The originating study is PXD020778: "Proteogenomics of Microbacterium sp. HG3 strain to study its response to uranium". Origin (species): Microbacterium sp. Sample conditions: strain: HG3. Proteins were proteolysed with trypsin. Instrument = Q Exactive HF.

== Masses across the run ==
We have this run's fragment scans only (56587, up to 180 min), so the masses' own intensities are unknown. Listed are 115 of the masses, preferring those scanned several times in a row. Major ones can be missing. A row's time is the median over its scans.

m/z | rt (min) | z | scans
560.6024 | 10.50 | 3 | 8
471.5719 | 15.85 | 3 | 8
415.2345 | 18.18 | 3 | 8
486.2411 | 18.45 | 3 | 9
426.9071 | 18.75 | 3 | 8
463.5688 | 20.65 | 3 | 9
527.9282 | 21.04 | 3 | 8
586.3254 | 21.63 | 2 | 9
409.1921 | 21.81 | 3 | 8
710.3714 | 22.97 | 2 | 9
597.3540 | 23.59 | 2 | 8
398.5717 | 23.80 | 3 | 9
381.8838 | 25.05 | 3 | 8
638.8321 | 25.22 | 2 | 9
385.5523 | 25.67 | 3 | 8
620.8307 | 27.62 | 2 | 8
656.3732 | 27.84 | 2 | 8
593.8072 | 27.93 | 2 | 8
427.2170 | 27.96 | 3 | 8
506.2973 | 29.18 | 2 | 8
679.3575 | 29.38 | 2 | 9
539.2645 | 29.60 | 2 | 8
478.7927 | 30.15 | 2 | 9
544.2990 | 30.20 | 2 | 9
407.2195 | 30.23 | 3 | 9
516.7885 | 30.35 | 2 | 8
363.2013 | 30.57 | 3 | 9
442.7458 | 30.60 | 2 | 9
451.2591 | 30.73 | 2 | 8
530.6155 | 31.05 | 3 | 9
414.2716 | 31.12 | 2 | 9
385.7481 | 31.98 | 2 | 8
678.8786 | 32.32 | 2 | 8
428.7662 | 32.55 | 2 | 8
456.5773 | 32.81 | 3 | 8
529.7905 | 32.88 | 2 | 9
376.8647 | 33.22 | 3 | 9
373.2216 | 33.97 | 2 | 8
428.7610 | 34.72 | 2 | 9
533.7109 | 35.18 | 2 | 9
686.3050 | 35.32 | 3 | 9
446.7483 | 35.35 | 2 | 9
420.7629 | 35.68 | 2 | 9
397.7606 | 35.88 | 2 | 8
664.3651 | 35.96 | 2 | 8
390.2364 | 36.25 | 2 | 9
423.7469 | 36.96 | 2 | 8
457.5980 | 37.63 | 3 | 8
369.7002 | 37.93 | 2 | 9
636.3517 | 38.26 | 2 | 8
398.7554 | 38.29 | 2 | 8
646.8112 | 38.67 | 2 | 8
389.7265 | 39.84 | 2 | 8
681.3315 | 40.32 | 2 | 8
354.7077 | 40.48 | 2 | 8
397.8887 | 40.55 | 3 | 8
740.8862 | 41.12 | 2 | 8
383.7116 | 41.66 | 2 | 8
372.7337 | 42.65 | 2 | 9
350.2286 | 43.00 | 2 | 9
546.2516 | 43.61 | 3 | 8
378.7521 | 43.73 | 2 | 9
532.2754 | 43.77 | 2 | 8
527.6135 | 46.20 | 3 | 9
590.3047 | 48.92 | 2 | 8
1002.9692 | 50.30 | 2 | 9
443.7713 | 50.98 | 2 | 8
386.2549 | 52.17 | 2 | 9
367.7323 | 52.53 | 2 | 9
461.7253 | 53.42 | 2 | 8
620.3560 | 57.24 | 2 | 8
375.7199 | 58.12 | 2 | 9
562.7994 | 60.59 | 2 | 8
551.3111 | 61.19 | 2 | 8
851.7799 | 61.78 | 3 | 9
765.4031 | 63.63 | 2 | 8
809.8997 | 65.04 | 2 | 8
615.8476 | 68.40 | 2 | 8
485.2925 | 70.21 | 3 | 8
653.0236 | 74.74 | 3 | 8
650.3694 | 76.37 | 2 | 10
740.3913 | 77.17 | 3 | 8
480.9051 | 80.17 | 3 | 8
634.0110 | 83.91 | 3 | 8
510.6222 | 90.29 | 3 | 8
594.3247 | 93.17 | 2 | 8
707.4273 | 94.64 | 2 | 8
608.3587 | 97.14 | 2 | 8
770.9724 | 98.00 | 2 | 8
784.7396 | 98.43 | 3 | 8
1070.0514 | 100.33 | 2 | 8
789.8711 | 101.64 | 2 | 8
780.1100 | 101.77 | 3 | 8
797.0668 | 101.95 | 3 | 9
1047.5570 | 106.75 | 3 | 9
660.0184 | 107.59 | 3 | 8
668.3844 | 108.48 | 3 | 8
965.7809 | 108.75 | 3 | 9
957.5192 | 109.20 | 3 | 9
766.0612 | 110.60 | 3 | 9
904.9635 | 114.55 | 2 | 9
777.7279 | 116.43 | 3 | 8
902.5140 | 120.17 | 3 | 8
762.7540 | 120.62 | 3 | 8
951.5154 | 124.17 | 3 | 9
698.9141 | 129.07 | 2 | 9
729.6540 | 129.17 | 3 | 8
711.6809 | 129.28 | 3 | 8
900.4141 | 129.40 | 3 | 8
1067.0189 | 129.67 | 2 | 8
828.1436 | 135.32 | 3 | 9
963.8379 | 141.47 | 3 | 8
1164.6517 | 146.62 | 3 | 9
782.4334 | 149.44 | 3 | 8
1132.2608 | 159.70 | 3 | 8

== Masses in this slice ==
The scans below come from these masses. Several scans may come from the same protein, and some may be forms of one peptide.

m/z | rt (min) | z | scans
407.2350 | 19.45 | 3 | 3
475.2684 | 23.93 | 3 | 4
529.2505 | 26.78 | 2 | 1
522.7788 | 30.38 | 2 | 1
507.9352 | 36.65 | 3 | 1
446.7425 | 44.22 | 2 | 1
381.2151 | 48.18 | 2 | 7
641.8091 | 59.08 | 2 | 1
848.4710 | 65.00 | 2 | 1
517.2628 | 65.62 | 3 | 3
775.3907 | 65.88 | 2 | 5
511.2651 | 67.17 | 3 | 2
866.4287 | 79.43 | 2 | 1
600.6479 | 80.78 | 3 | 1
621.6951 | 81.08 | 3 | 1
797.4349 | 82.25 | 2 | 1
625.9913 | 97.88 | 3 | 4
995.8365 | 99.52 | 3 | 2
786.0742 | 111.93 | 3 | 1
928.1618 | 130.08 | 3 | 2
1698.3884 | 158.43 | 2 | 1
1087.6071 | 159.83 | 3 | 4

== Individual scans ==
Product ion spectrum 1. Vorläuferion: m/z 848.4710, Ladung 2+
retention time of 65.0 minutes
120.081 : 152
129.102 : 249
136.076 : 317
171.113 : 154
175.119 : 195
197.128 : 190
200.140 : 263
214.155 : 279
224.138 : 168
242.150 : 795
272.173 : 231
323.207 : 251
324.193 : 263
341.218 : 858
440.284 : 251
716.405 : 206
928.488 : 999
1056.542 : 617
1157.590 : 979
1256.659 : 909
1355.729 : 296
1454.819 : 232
Peak annotations:
175.119 → y1 +R
716.405 → y8
928.488 → y10 +PD
1056.542 → y12 +GA
1157.590 → y13 +T
1256.659 → y14 +V
1355.729 → y15 +V
242.150 → b2 +QL
341.218 → b3 +V
440.284 → b4 +V
224.138 → b2-H2O
323.207 → b3-H2O
324.193 → b3-NH3
214.155 → a2
Top hit: QLVVVTGAPDSALAAAGR (90%)

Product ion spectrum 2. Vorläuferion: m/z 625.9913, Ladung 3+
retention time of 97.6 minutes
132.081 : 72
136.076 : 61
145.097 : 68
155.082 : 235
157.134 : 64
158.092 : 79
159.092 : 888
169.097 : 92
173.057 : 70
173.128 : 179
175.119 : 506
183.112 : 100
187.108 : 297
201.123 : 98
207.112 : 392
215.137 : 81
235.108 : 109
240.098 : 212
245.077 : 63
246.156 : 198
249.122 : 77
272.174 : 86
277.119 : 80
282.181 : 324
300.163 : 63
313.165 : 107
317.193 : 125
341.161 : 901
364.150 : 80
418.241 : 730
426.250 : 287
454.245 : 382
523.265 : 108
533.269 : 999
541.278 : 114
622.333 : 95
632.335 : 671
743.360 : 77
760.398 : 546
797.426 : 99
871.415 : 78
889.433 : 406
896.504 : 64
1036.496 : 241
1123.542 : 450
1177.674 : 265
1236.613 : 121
Peak annotations:
175.119 → y1 +R
246.156 → y2 +A
317.193 → y3 +A
418.241 → y4 +T
533.269 → y5 +D
632.335 → y6 +V
760.398 → y7 +Q
889.433 → y8 +E
1036.496 → y9 +F
1123.542 → y10 +S
1236.613 → y11 +I
187.108 → b2 +VS
158.092 → y1-NH3
300.163 → y3-NH3
743.360 → y7-NH3
871.415 → y8-H2O
169.097 → b2-H2O
282.181 → b3-H2O
622.333 → b6-H2O
155.082 → int(PG)
173.128 → int(SI-CO)
183.112 → int(SI-H2O)
201.123 → int(SI)
207.112 → int(SF-CO)
235.108 → int(SF)
249.122 → int(FE-CO)
277.119 → int(FE)
341.161 → int(PGW)
364.150 → int(SFE)
454.245 → int(IPGW)
541.278 → int(PGWIS)
159.092 → imm(W)
Top hit: VSIPGWISFEQVDTAAR (99%)
From: HU family DNA-binding protein (NMQ05_17290, A0ACD4B633, Microbacterium maritypicum)

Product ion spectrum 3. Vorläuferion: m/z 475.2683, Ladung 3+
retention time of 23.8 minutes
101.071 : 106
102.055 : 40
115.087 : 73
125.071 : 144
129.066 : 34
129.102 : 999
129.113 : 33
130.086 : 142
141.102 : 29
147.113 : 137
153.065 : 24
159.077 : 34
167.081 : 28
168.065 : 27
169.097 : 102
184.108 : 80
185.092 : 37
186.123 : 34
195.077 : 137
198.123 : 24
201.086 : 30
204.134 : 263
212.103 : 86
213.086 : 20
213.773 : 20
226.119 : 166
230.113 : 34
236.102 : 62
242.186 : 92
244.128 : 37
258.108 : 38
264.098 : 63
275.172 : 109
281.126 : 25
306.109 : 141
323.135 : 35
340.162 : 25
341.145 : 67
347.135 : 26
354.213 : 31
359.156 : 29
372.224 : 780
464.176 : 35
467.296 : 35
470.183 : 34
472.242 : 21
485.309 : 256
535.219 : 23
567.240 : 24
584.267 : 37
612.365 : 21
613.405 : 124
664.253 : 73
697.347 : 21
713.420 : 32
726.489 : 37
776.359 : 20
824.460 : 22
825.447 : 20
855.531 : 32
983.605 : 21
Peak annotations:
147.113 → y1 +K
204.134 → y2 +G
275.172 → y3 +A
372.224 → y4 +P
485.309 → y5 +I
613.405 → y6 +K
726.489 → y7 +I
855.531 → y8 +E
212.103 → b2 +NP
340.162 → b3 +Q
129.102 → y1-H2O
130.086 → y1-NH3
186.123 → y2-H2O
354.213 → y4-H2O
195.077 → b2-NH3
323.135 → b3-NH3
184.108 → a2
129.066 → int(GA)
141.102 → int(PA-CO)
159.077 → int(TG)
169.097 → int(PA)
198.123 → int(PQ-CO)
201.086 → int(AE)
226.119 → int(PQ)
230.113 → int(QT)
242.186 → int(IK)
258.108 → int(GAE)
359.156 → int(TGAE)
584.267 → int(PQTGAE)
101.071 → imm(Q)
102.055 → imm(E)
Top hit: NPQTGAEIKIPAGK (99%)
From: HU family DNA-binding protein (NMQ05_17290, A0ACD4B633, Microbacterium maritypicum)

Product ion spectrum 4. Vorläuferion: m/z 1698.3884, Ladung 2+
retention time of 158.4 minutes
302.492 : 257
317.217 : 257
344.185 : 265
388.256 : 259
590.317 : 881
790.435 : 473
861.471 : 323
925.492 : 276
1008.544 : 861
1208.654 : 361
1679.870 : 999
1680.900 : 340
Peak annotations:
317.217 → y3 +VAK
388.256 → y4 +A
590.317 → y6 +SD
790.435 → y8 +TV
861.471 → y9 +A
1008.544 → y10 +F
1208.654 → y12 +SL
1679.870 → y17
344.185 → b3 +TEL
925.492 → b10-H2O
Top hit: TELVASIASATGQSQATVSGVLDSLFATVSDAVAK with an M+1 precursor (90%)
From: HU family DNA-binding protein (NMQ05_17290, A0ACD4B633, Microbacterium maritypicum)

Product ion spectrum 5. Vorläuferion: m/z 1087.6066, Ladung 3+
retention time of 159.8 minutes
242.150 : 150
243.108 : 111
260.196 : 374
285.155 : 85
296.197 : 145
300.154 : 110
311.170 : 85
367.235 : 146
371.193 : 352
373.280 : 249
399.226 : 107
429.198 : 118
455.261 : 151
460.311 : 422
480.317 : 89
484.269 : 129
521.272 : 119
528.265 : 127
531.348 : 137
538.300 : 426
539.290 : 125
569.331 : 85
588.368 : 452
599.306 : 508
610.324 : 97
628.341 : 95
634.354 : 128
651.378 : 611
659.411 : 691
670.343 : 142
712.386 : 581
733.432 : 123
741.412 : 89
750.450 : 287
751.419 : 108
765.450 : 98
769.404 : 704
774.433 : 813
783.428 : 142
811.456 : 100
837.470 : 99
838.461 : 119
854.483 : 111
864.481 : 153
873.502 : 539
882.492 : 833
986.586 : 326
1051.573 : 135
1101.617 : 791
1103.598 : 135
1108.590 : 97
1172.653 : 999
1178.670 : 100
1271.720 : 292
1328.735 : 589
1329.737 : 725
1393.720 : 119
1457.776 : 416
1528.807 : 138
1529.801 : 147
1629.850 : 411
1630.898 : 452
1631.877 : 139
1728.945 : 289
Peak annotations:
260.196 → y2 +LK
373.280 → y3 +I
460.311 → y4 +S
531.348 → y5 +A
588.368 → y6 +G
659.411 → y7 +A
774.433 → y8 +D
873.502 → y9 +V
986.586 → y10 +L
1101.617 → y11 +D
1172.653 → y12 +A
1271.720 → y13 +V
1328.735 → y14 +G
1457.776 → y15 +E
1528.807 → y16 +A
1629.850 → y17 +T
1728.945 → y18 +V
242.150 → b3 +AVA
371.193 → b4 +E
484.269 → b5 +L
599.306 → b6 +D
712.386 → b7 +L
769.404 → b8 +G
882.492 → b9 +L
864.481 → b9-H2O
741.412 → a8
1630.898 → p++
243.108 → int(AGN)
285.155 → int(GNI)
296.197 → int(PVV)
300.154 → int(VAE)
367.235 → int(GLPV)
399.226 → int(LDLG)
429.198 → int(AELD)
538.300 → int(PVVAGN)
1329.737 → y14 13C
1529.801 → y16 13C
Top hit: AVAELDLGLPVVAGNIVTAEGVADLVDAGASILK (99%)

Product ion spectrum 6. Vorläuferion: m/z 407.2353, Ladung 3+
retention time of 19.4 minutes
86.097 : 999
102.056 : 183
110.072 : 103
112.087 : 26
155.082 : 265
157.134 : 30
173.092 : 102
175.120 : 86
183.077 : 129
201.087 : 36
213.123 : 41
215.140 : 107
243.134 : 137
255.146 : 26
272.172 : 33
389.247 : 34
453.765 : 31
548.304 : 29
Peak annotations:
175.120 → y1 +R
272.172 → y2 +P
389.247 → y6++
453.765 → y7++ +E
201.087 → b2 +EA
255.146 → y2-NH3
548.304 → y4-NH3
183.077 → b2-H2O
102.056 → a1
173.092 → a2
215.140 → int(LE-CO)
243.134 → int(LE)
86.097 → imm(L/I)
110.072 → imm(H)
112.087 → imm(R-NH3)
Top hit: EALELVHRPR (99%)
From: Probable DNA 3'-5' helicase RecG (F6W70_07495, A0AAD3X4R3, Microbacterium maritypicum)

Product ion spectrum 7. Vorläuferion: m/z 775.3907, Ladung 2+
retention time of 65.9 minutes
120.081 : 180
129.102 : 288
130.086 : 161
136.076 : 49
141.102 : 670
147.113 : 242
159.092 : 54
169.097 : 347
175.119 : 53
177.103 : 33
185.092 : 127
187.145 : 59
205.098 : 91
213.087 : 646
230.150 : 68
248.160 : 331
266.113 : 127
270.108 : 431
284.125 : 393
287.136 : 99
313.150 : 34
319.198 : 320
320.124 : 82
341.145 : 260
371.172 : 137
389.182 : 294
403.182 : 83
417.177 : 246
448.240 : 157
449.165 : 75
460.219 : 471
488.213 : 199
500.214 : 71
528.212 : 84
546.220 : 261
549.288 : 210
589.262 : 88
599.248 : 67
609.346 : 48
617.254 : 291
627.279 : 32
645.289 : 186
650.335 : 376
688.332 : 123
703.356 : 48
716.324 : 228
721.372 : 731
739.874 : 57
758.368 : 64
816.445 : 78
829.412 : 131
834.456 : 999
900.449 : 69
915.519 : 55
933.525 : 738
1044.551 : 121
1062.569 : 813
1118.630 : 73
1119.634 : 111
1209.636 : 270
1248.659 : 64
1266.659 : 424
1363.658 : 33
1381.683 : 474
Peak annotations:
147.113 → y1 +K
248.160 → y2 +T
319.198 → y3 +A
448.240 → y4 +E
549.288 → y5 +T
650.335 → y6 +T
721.372 → y7 +A
834.456 → y8 +L
933.525 → y9 +V
1062.569 → y10 +E
1209.636 → y11 +F
1266.659 → y12 +G
1381.683 → y13 +D
739.874 → y14++ +P
169.097 → b2 +AP
284.125 → b3 +D
341.145 → b4 +G
488.213 → b5 +F
617.254 → b6 +E
716.324 → b7 +V
829.412 → b8 +L
900.449 → b9 +A
129.102 → y1-H2O
130.086 → y1-NH3
230.150 → y2-H2O
703.356 → y7-H2O
816.445 → y8-H2O
915.519 → y9-H2O
1044.551 → y10-H2O
266.113 → b3-H2O
599.248 → b6-H2O
141.102 → a2
313.150 → a4
460.219 → a5
589.262 → a6
688.332 → a7
177.103 → int(GF-CO)
185.092 → int(PD-CO)
205.098 → int(GF)
213.087 → int(PD)
270.108 → int(PDG)
320.124 → int(DGF)
403.182 → int(ATTE)
417.177 → int(PDGF)
449.165 → int(DGFE)
546.220 → int(PDGFE)
645.289 → int(PDGFEV)
120.081 → imm(F)
Top hit: APDGFEVLATTEATK (99%)

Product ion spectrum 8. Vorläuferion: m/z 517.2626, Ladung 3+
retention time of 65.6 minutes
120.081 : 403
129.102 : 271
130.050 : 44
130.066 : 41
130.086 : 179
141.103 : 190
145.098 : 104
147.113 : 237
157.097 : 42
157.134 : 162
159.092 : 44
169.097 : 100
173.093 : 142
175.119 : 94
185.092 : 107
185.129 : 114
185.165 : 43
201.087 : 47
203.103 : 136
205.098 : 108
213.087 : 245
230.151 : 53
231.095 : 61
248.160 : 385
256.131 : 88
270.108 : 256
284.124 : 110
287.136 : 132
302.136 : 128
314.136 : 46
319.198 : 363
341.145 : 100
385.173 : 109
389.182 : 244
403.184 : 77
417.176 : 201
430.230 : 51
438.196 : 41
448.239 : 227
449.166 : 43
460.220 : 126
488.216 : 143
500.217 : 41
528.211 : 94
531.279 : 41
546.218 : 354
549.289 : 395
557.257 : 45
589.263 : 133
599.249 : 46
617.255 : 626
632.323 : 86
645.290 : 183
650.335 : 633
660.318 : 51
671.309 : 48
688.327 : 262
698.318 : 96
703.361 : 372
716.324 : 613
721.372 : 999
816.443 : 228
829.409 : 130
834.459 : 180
The same neutral mass as scan 7, at another charge and at about the same time. The peaks in common include scan 7's y1, y2, y3, y4, y5, y6, y7 and y8.
Peak annotations:
147.113 → y1 +K
248.160 → y2 +T
319.198 → y3 +A
448.239 → y4 +E
549.289 → y5 +T
650.335 → y6 +T
721.372 → y7 +A
834.459 → y8 +L
169.097 → b2 +AP
284.124 → b3 +D
341.145 → b4 +G
488.216 → b5 +F
617.255 → b6 +E
716.324 → b7 +V
829.409 → b8 +L
129.102 → y1-H2O
130.086 → y1-NH3
230.151 → y2-H2O
430.230 → y4-H2O
531.279 → y5-H2O
632.323 → y6-H2O
703.361 → y7-H2O
816.443 → y8-H2O
599.249 → b6-H2O
698.318 → b7-H2O
141.103 → a2
256.131 → a3
460.220 → a5
589.263 → a6
688.327 → a7
145.098 → int(AT-CO)
157.134 → int(LA-CO)
173.093 → int(AT)
185.092 → int(PD-CO)
185.129 → int(LA)
201.087 → int(EA)
203.103 → int(TT)
205.098 → int(GF)
213.087 → int(PD)
231.095 → int(TE)
270.108 → int(PDG)
302.136 → int(TEA)
403.184 → int(ATTE)
417.176 → int(PDGF)
449.166 → int(DGFE)
546.218 → int(PDGFE)
645.290 → int(PDGFEV)
120.081 → imm(F)
Top hit: APDGFEVLATTEATK (99%)

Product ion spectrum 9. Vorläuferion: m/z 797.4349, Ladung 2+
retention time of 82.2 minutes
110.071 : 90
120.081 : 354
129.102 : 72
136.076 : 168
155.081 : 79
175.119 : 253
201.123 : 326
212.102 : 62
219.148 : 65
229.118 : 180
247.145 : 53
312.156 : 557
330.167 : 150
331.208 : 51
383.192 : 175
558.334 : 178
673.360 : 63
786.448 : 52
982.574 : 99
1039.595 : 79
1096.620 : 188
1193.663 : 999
Peak annotations:
175.119 → y1 +R
331.208 → y3 +GV
558.334 → y5 +NL
673.360 → y6 +D
786.448 → y7 +L
982.574 → y9 +PV
1039.595 → y10 +G
1096.620 → y11 +G
1193.663 → y12 +P
229.118 → b2 +DL
330.167 → b3 +T
312.156 → b3-H2O
383.192 → b4-H2O
201.123 → a2
155.081 → int(PG)
212.102 → int(PGG)
Top hit: DLTAPGGPVLDNLGVR (99%)

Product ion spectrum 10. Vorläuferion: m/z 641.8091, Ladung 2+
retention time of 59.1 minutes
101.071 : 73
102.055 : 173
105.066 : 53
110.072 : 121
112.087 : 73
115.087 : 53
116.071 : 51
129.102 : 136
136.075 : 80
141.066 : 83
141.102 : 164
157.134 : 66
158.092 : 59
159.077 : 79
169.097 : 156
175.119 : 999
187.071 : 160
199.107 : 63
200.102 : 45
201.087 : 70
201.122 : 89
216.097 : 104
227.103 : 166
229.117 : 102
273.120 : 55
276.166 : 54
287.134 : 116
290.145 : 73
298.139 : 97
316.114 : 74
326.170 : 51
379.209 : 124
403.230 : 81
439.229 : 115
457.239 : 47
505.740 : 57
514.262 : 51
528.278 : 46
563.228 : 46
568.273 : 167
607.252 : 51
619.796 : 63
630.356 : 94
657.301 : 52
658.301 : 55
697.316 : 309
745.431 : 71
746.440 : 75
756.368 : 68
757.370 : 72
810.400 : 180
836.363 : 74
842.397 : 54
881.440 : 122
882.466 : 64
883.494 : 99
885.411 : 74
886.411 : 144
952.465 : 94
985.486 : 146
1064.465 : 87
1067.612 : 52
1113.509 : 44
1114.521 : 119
Peak annotations:
175.119 → y1 +R
379.209 → y3 +FG
657.301 → y5 +YD
756.368 → y6 +V
885.411 → y7 +E
169.097 → b2 +AP
298.139 → b3 +E
158.092 → y1-NH3
141.102 → a2
326.170 → int(PEV)
102.055 → imm(E)
112.087 → imm(R-NH3)
136.075 → imm(Y)
658.301 → y5 13C
757.370 → y6 13C
886.411 → y7 13C
Top hit: APEVEVYDFGR with an M+1 precursor (99%)

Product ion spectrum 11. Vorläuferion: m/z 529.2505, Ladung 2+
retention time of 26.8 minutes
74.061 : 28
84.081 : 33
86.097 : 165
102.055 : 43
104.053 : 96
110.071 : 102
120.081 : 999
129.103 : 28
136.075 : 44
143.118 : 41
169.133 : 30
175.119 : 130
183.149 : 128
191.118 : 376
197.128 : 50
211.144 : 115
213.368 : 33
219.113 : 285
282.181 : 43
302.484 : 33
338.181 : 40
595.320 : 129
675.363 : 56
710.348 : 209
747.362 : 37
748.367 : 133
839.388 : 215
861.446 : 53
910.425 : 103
Peak annotations:
175.119 → y1 +R
338.181 → y2 +Y
595.320 → y5 +GTV
710.348 → y6 +N[Deamidated]
839.388 → y7 +E
910.425 → y8 +A
219.113 → b2 +FA
191.118 → a2
74.061 → imm(T)
102.055 → imm(E)
120.081 → imm(F)
136.075 → imm(Y)
Top hit: FAEN[Deamidated]GTVYR (99%)

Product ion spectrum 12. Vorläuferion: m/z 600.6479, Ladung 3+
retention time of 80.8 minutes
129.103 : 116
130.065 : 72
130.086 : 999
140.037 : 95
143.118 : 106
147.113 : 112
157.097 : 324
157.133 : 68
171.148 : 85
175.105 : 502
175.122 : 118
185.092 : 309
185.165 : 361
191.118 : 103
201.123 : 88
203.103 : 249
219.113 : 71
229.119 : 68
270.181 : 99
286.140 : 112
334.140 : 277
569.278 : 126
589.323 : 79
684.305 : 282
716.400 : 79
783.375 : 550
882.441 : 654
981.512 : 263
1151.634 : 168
Peak annotations:
175.122 → y1 +R
569.278 → y4 +EQH
684.305 → y5 +D
783.375 → y6 +V
882.441 → y7 +V
981.512 → y8 +V
203.103 → b2 +TT
334.140 → y5-NH3++
185.092 → b2-H2O
175.105 → a2
191.118 → int(FA-CO)
201.123 → int(DL-CO)
219.113 → int(FA)
229.119 → int(DL)
270.181 → int(GLV)
286.140 → int(DLG)
Top hit: TTFADLGLVVVDEQHR (99%)
From: Probable DNA 3'-5' helicase RecG (F6W70_07495, A0AAD3X4R3, Microbacterium maritypicum)

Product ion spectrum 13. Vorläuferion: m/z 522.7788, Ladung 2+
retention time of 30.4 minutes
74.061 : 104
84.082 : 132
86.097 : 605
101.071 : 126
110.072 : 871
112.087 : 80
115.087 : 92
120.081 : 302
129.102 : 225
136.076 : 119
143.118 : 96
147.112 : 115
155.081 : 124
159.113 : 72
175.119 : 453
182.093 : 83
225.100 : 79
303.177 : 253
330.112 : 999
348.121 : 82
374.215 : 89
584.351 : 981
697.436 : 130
Peak annotations:
175.119 → y1 +R
303.177 → y2 +Q
374.215 → y3 +A
584.351 → y5 +PI
697.436 → y6 +L
348.121 → b3 +EAM[Oxidation]
330.112 → b3-H2O
86.097 → imm(L/I)
101.071 → imm(Q)
112.087 → imm(R-NH3)
Top hit: EAM[Oxidation]LPIAQR (99%)
From: Pantetheine-phosphate adenylyltransferase (coaD, A0ACD4B1J3, Microbacterium maritypicum)

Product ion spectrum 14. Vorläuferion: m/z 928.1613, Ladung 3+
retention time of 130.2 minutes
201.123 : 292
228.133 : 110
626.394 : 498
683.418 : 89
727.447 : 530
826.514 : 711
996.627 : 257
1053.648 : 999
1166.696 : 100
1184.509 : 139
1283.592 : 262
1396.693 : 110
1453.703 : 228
Peak annotations:
626.394 → y5
727.447 → y6 +T
826.514 → y7 +V
996.627 → y9 +GL
1053.648 → y10 +G
1184.509 → b11
1283.592 → b12 +V
1396.693 → b13 +L
1453.703 → b14 +G
201.123 → a2
228.133 → int(LGG)
Top hit: DISGVNPRDDDVLGYLGGLVTPLLQR (90%)

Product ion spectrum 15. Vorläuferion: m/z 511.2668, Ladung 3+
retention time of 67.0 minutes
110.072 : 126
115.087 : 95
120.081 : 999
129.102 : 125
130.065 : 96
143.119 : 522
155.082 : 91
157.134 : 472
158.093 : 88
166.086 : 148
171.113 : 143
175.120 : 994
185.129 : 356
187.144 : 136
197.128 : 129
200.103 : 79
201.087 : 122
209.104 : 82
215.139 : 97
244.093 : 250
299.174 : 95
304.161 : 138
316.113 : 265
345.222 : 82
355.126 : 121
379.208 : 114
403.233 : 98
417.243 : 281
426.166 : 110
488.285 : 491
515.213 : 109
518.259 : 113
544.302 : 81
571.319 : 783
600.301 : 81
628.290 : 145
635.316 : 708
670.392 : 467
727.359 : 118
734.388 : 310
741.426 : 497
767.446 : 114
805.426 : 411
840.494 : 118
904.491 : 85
Peak annotations:
175.120 → y1 +R
304.161 → y2 +E
417.243 → y3 +L
488.285 → y4 +A
635.316 → y5 +M[Oxidation]
734.388 → y6 +V
805.426 → y7 +A
904.491 → y8 +V
185.129 → b2 +IA
628.290 → b7
727.359 → b8 +V
158.093 → y1-NH3
571.319 → y5-CH4SO
670.392 → y6-CH4SO
741.426 → y7-CH4SO
840.494 → y8-CH4SO
157.134 → a2
600.301 → a7
143.119 → int(AV-CO)
171.113 → int(AV)
200.103 → int(AGA)
201.087 → int(AE)
244.093 → int(DAG)
299.174 → int(AGAV)
316.113 → int(AED)
Top hit: IAEDAGAVAVM[Oxidation]ALER (99%)
From: Pyridoxal 5'-phosphate synthase subunit PdxS (pdxS, A0AAD3X558, Microbacterium maritypicum)

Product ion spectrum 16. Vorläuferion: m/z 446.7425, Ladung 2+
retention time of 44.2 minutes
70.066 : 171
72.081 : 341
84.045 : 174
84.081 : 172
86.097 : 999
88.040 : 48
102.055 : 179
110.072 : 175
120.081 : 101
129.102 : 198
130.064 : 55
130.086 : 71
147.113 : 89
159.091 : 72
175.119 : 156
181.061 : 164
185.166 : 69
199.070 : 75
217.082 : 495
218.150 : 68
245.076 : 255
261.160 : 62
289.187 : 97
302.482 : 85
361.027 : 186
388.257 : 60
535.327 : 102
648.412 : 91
Peak annotations:
147.113 → y1 +K
218.150 → y2 +A
289.187 → y3 +A
388.257 → y4 +V
535.327 → y5 +F
648.412 → y6 +L
245.076 → b2 +DE
129.102 → y1-H2O
130.086 → y1-NH3
88.040 → a1
217.082 → a2
261.160 → int(LF)
72.081 → imm(V)
84.045 → imm(E-H2O)
84.081 → imm(K-NH3)
86.097 → imm(L/I)
102.055 → imm(E)
120.081 → imm(F)
Top hit: DELFVAAK (99%)
From: Pyridoxal 5'-phosphate synthase subunit PdxS (pdxS, A0AAD3X558, Microbacterium maritypicum)

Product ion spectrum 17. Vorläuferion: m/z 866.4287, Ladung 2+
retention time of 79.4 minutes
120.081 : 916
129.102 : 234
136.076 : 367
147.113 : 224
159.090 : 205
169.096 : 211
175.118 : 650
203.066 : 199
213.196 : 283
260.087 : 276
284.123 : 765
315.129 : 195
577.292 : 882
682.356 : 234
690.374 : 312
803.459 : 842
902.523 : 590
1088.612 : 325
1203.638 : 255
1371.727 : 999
Peak annotations:
147.113 → y1 +K
577.292 → y6
690.374 → y7 +I
803.459 → y8 +L
902.523 → y9 +V
1088.612 → y10 +W
1203.638 → y11 +D
1371.727 → y13 +PA
203.066 → b2 +SD
260.087 → b3 +G
129.102 → y1-H2O
169.096 → int(PA)
284.123 → int(PAD)
682.356 → int(PADWVL)
159.090 → imm(W)
Top hit: SDGTPADWVLITGTNGK (99%)

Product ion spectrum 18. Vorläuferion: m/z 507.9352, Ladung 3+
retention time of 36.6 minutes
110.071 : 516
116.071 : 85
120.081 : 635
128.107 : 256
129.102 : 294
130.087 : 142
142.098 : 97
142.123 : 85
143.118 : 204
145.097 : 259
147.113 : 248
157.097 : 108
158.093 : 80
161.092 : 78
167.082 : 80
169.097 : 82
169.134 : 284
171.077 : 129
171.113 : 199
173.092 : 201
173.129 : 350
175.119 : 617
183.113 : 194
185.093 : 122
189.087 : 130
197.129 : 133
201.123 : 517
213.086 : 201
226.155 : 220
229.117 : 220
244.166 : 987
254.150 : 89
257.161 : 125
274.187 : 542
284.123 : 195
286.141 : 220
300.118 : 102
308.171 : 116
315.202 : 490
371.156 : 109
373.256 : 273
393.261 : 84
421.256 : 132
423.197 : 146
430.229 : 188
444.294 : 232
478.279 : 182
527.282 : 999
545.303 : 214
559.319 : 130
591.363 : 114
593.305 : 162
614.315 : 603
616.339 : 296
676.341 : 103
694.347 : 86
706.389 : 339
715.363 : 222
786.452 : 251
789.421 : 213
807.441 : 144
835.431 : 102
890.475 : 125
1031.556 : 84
Peak annotations:
147.113 → y1 +K
244.166 → y2 +P
315.202 → y3 +A
430.229 → y4 +D
527.282 → y5 +P
614.315 → y6 +S
715.363 → y7 +T
676.341 → y13++
171.113 → b2 +LG
421.256 → b4 +LH
478.279 → b5 +G
591.363 → b6 +L
706.389 → b7 +D
807.441 → b8 +T
129.102 → y1-H2O
130.087 → y1-NH3
226.155 → y2-H2O
789.421 → b8-H2O
890.475 → b9-H2O
143.118 → a2
393.261 → a4
157.097 → int(SP-CO)
161.092 → int(TS-CO)
167.082 → int(SP-H2O)
169.097 → int(AP)
171.077 → int(TS-H2O)
185.093 → int(SP)
189.087 → int(TS)
201.123 → int(LD-CO)
213.086 → int(PD)
229.117 → int(LD)
284.123 → int(PDA)
286.141 → int(GLD)
300.118 → int(SPD)
308.171 → int(GLH)
371.156 → int(SPDA)
423.197 → int(HGLD)
110.071 → imm(H)
Top hit: LGLHGLDTTSPDAPK (99%)

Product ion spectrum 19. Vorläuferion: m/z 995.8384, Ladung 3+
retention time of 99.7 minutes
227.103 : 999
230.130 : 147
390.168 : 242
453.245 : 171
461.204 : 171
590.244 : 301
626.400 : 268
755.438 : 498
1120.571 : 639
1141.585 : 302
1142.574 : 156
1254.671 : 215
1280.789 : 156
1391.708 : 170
Peak annotations:
626.400 → y6
755.438 → y7 +E
1141.585 → y11
1254.671 → y12 +L
1391.708 → y13 +H
230.130 → a2
390.168 → int(PEY)
461.204 → int(APEY)
590.244 → int(PEYAE)
Top hit: WAPEYAEIGAASVTFHLEAADEPVALAR with an M+1 precursor (60%)

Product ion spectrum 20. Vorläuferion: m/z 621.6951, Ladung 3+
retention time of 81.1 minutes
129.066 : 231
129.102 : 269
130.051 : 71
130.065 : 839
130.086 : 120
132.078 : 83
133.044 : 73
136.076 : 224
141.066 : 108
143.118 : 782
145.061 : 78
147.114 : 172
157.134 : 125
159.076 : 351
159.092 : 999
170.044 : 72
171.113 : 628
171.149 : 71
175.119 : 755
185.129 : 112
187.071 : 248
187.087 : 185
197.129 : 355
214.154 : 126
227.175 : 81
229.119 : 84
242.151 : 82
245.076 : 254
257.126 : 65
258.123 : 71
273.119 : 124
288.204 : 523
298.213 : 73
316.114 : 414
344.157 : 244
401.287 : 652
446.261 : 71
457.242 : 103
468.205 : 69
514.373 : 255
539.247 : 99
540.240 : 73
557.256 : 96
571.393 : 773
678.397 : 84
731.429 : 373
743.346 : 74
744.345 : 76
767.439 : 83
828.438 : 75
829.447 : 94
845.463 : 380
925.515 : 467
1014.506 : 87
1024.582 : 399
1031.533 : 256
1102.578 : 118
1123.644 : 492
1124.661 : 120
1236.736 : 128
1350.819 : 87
Peak annotations:
147.114 → y1 +K
446.261 → y4 +LGE
767.439 → y7 +HAL
925.515 → y9 +GT
1024.582 → y10 +V
1123.644 → y11 +V
1236.736 → y12 +I
171.113 → b2 +VA
129.102 → y1-H2O
130.086 → y1-NH3
143.118 → a2
257.126 → int(GQA)
273.119 → int(SGQ)
298.213 → int(ALI)
344.157 → int(ASGQ)
Top hit: VASGQALIVVGTHALLGEK (90%)
From: Probable DNA 3'-5' helicase RecG (F6W70_07495, A0AAD3X4R3, Microbacterium maritypicum)

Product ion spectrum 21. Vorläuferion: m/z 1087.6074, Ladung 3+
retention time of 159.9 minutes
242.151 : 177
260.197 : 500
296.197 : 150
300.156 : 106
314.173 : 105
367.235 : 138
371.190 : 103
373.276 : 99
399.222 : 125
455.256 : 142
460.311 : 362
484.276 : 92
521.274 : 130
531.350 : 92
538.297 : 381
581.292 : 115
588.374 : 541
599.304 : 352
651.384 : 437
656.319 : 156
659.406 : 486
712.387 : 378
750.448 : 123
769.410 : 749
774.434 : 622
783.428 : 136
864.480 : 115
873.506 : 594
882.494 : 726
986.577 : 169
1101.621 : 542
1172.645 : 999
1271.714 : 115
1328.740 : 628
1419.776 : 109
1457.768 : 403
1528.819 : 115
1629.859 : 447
Same precursor as scan 5 and at about the same time. Recurring here: that scan's y10, y11, y12, y13, y14, y15, y16 and y17.
Peak annotations:
260.197 → y2 +LK
373.276 → y3 +I
460.311 → y4 +S
531.350 → y5 +A
588.374 → y6 +G
659.406 → y7 +A
774.434 → y8 +D
873.506 → y9 +V
986.577 → y10 +L
1101.621 → y11 +D
1172.645 → y12 +A
1271.714 → y13 +V
1328.740 → y14 +G
1457.768 → y15 +E
1528.819 → y16 +A
1629.859 → y17 +T
242.151 → b3 +AVA
371.190 → b4 +E
484.276 → b5 +L
599.304 → b6 +D
712.387 → b7 +L
769.410 → b8 +G
882.494 → b9 +L
1419.776 → b15
581.292 → b6-H2O
864.480 → b9-H2O
296.197 → int(PVV)
300.156 → int(VAE)
314.173 → int(AEL)
367.235 → int(GLPV)
399.222 → int(LDLG)
538.297 → int(PVVAGN)
Top hit: AVAELDLGLPVVAGNIVTAEGVADLVDAGASILK (99%)

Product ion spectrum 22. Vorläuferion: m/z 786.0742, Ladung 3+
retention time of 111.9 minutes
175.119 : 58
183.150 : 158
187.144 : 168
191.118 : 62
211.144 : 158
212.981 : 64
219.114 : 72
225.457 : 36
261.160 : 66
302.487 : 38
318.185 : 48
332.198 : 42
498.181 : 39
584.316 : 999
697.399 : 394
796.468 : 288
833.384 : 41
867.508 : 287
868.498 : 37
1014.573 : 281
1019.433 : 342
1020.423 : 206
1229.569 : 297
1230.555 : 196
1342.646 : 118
Peak annotations:
175.119 → y1 +R
584.316 → y6
697.399 → y7 +L
796.468 → y8 +V
867.508 → y9 +A
1014.573 → y10 +F
1019.433 → b10
1229.569 → b12 +PL
1342.646 → b13 +L
183.150 → int(PL-CO)
191.118 → int(FA-CO)
211.144 → int(PL)
219.114 → int(FA)
261.160 → int(LF)
318.185 → int(FAV)
332.198 → int(LFA)
Top hit: DSFAAHGFGEPLLFAVLPSAGPR (90%)

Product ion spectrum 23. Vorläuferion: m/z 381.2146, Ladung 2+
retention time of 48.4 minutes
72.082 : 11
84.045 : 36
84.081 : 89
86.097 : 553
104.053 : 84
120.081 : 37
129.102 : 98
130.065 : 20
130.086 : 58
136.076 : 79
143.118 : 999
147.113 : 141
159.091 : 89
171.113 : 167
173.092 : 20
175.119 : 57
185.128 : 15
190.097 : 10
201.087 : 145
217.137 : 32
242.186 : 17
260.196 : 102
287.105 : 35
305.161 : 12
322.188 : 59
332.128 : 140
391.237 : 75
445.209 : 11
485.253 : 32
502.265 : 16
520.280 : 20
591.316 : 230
Peak annotations:
147.113 → y1 +K
260.196 → y2 +L
391.237 → y3 +M
520.280 → y4 +E
591.316 → y5 +A
171.113 → b2 +GL
129.102 → y1-H2O
130.086 → y1-NH3
242.186 → y2-H2O
502.265 → y4-H2O
143.118 → a2
173.092 → int(AE-CO)
185.128 → int(LA)
201.087 → int(AE)
332.128 → int(AEM)
445.209 → int(LAEM)
84.045 → imm(E-H2O)
84.081 → imm(K-NH3)
86.097 → imm(L/I)
104.053 → imm(M)
Top hit: GLAEMLK (99%)
From: Pyridoxal 5'-phosphate synthase subunit PdxS (pdxS, A0AAD3X558, Microbacterium maritypicum)

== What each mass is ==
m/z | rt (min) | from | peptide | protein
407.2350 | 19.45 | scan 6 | EALELVHRPR | Probable DNA 3'-5' helicase RecG (A0AAD3X4R3)
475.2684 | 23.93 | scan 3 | NPQTGAEIKIPAGK | HU family DNA-binding protein (A0ACD4B633)
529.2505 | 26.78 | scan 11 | FAEN[Deamidated]GTVYR | -
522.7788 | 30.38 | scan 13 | EAM[Oxidation]LPIAQR | coaD
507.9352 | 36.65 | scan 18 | LGLHGLDTTSPDAPK | -
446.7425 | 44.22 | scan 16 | DELFVAAK | pdxS
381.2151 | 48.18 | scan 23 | GLAEMLK | pdxS
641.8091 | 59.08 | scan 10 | APEVEVYDFGR with an M+1 precursor | -
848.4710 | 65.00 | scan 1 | QLVVVTGAPDSALAAAGR | -
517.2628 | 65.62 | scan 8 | APDGFEVLATTEATK | -
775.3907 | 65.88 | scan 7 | APDGFEVLATTEATK | -
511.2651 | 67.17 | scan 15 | IAEDAGAVAVM[Oxidation]ALER | pdxS
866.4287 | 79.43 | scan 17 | SDGTPADWVLITGTNGK | -
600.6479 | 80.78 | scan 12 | TTFADLGLVVVDEQHR | Probable DNA 3'-5' helicase RecG (A0AAD3X4R3)
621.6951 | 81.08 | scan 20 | VASGQALIVVGTHALLGEK | Probable DNA 3'-5' helicase RecG (A0AAD3X4R3)
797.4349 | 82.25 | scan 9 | DLTAPGGPVLDNLGVR | -
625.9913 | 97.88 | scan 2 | VSIPGWISFEQVDTAAR | HU family DNA-binding protein (A0ACD4B633)
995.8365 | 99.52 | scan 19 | WAPEYAEIGAASVTFHLEAADEPVALAR with an M+1 precursor (uncertain) | -
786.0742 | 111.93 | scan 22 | DSFAAHGFGEPLLFAVLPSAGPR | -
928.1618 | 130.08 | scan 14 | DISGVNPRDDDVLGYLGGLVTPLLQR | -
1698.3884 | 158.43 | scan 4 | TELVASIASATGQSQATVSGVLDSLFATVSDAVAK with an M+1 precursor | HU family DNA-binding protein (A0ACD4B633)
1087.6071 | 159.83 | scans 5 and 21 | AVAELDLGLPVVAGNIVTAEGVADLVDAGASILK | -

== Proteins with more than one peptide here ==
- Scans 2, 3 and 4: 3 peptides of HU family DNA-binding protein (NMQ05_17290, A0ACD4B633, Microbacterium maritypicum). These scans cover residues 9-43, 47-63 and 67-80 of its 95 residues.
- Scans 6, 12 and 20: 3 peptides of Probable DNA 3'-5' helicase RecG (F6W70_07495, A0AAD3X4R3, Microbacterium maritypicum). These scans cover residues 205-214 and 373-407 of its 724 residues.
- Scans 15, 16 and 23: 3 peptides of Pyridoxal 5'-phosphate synthase subunit PdxS (pdxS, A0AAD3X558, Microbacterium maritypicum). These scans cover residues 15-21, 36-50 and 183-190 of its 297 residues.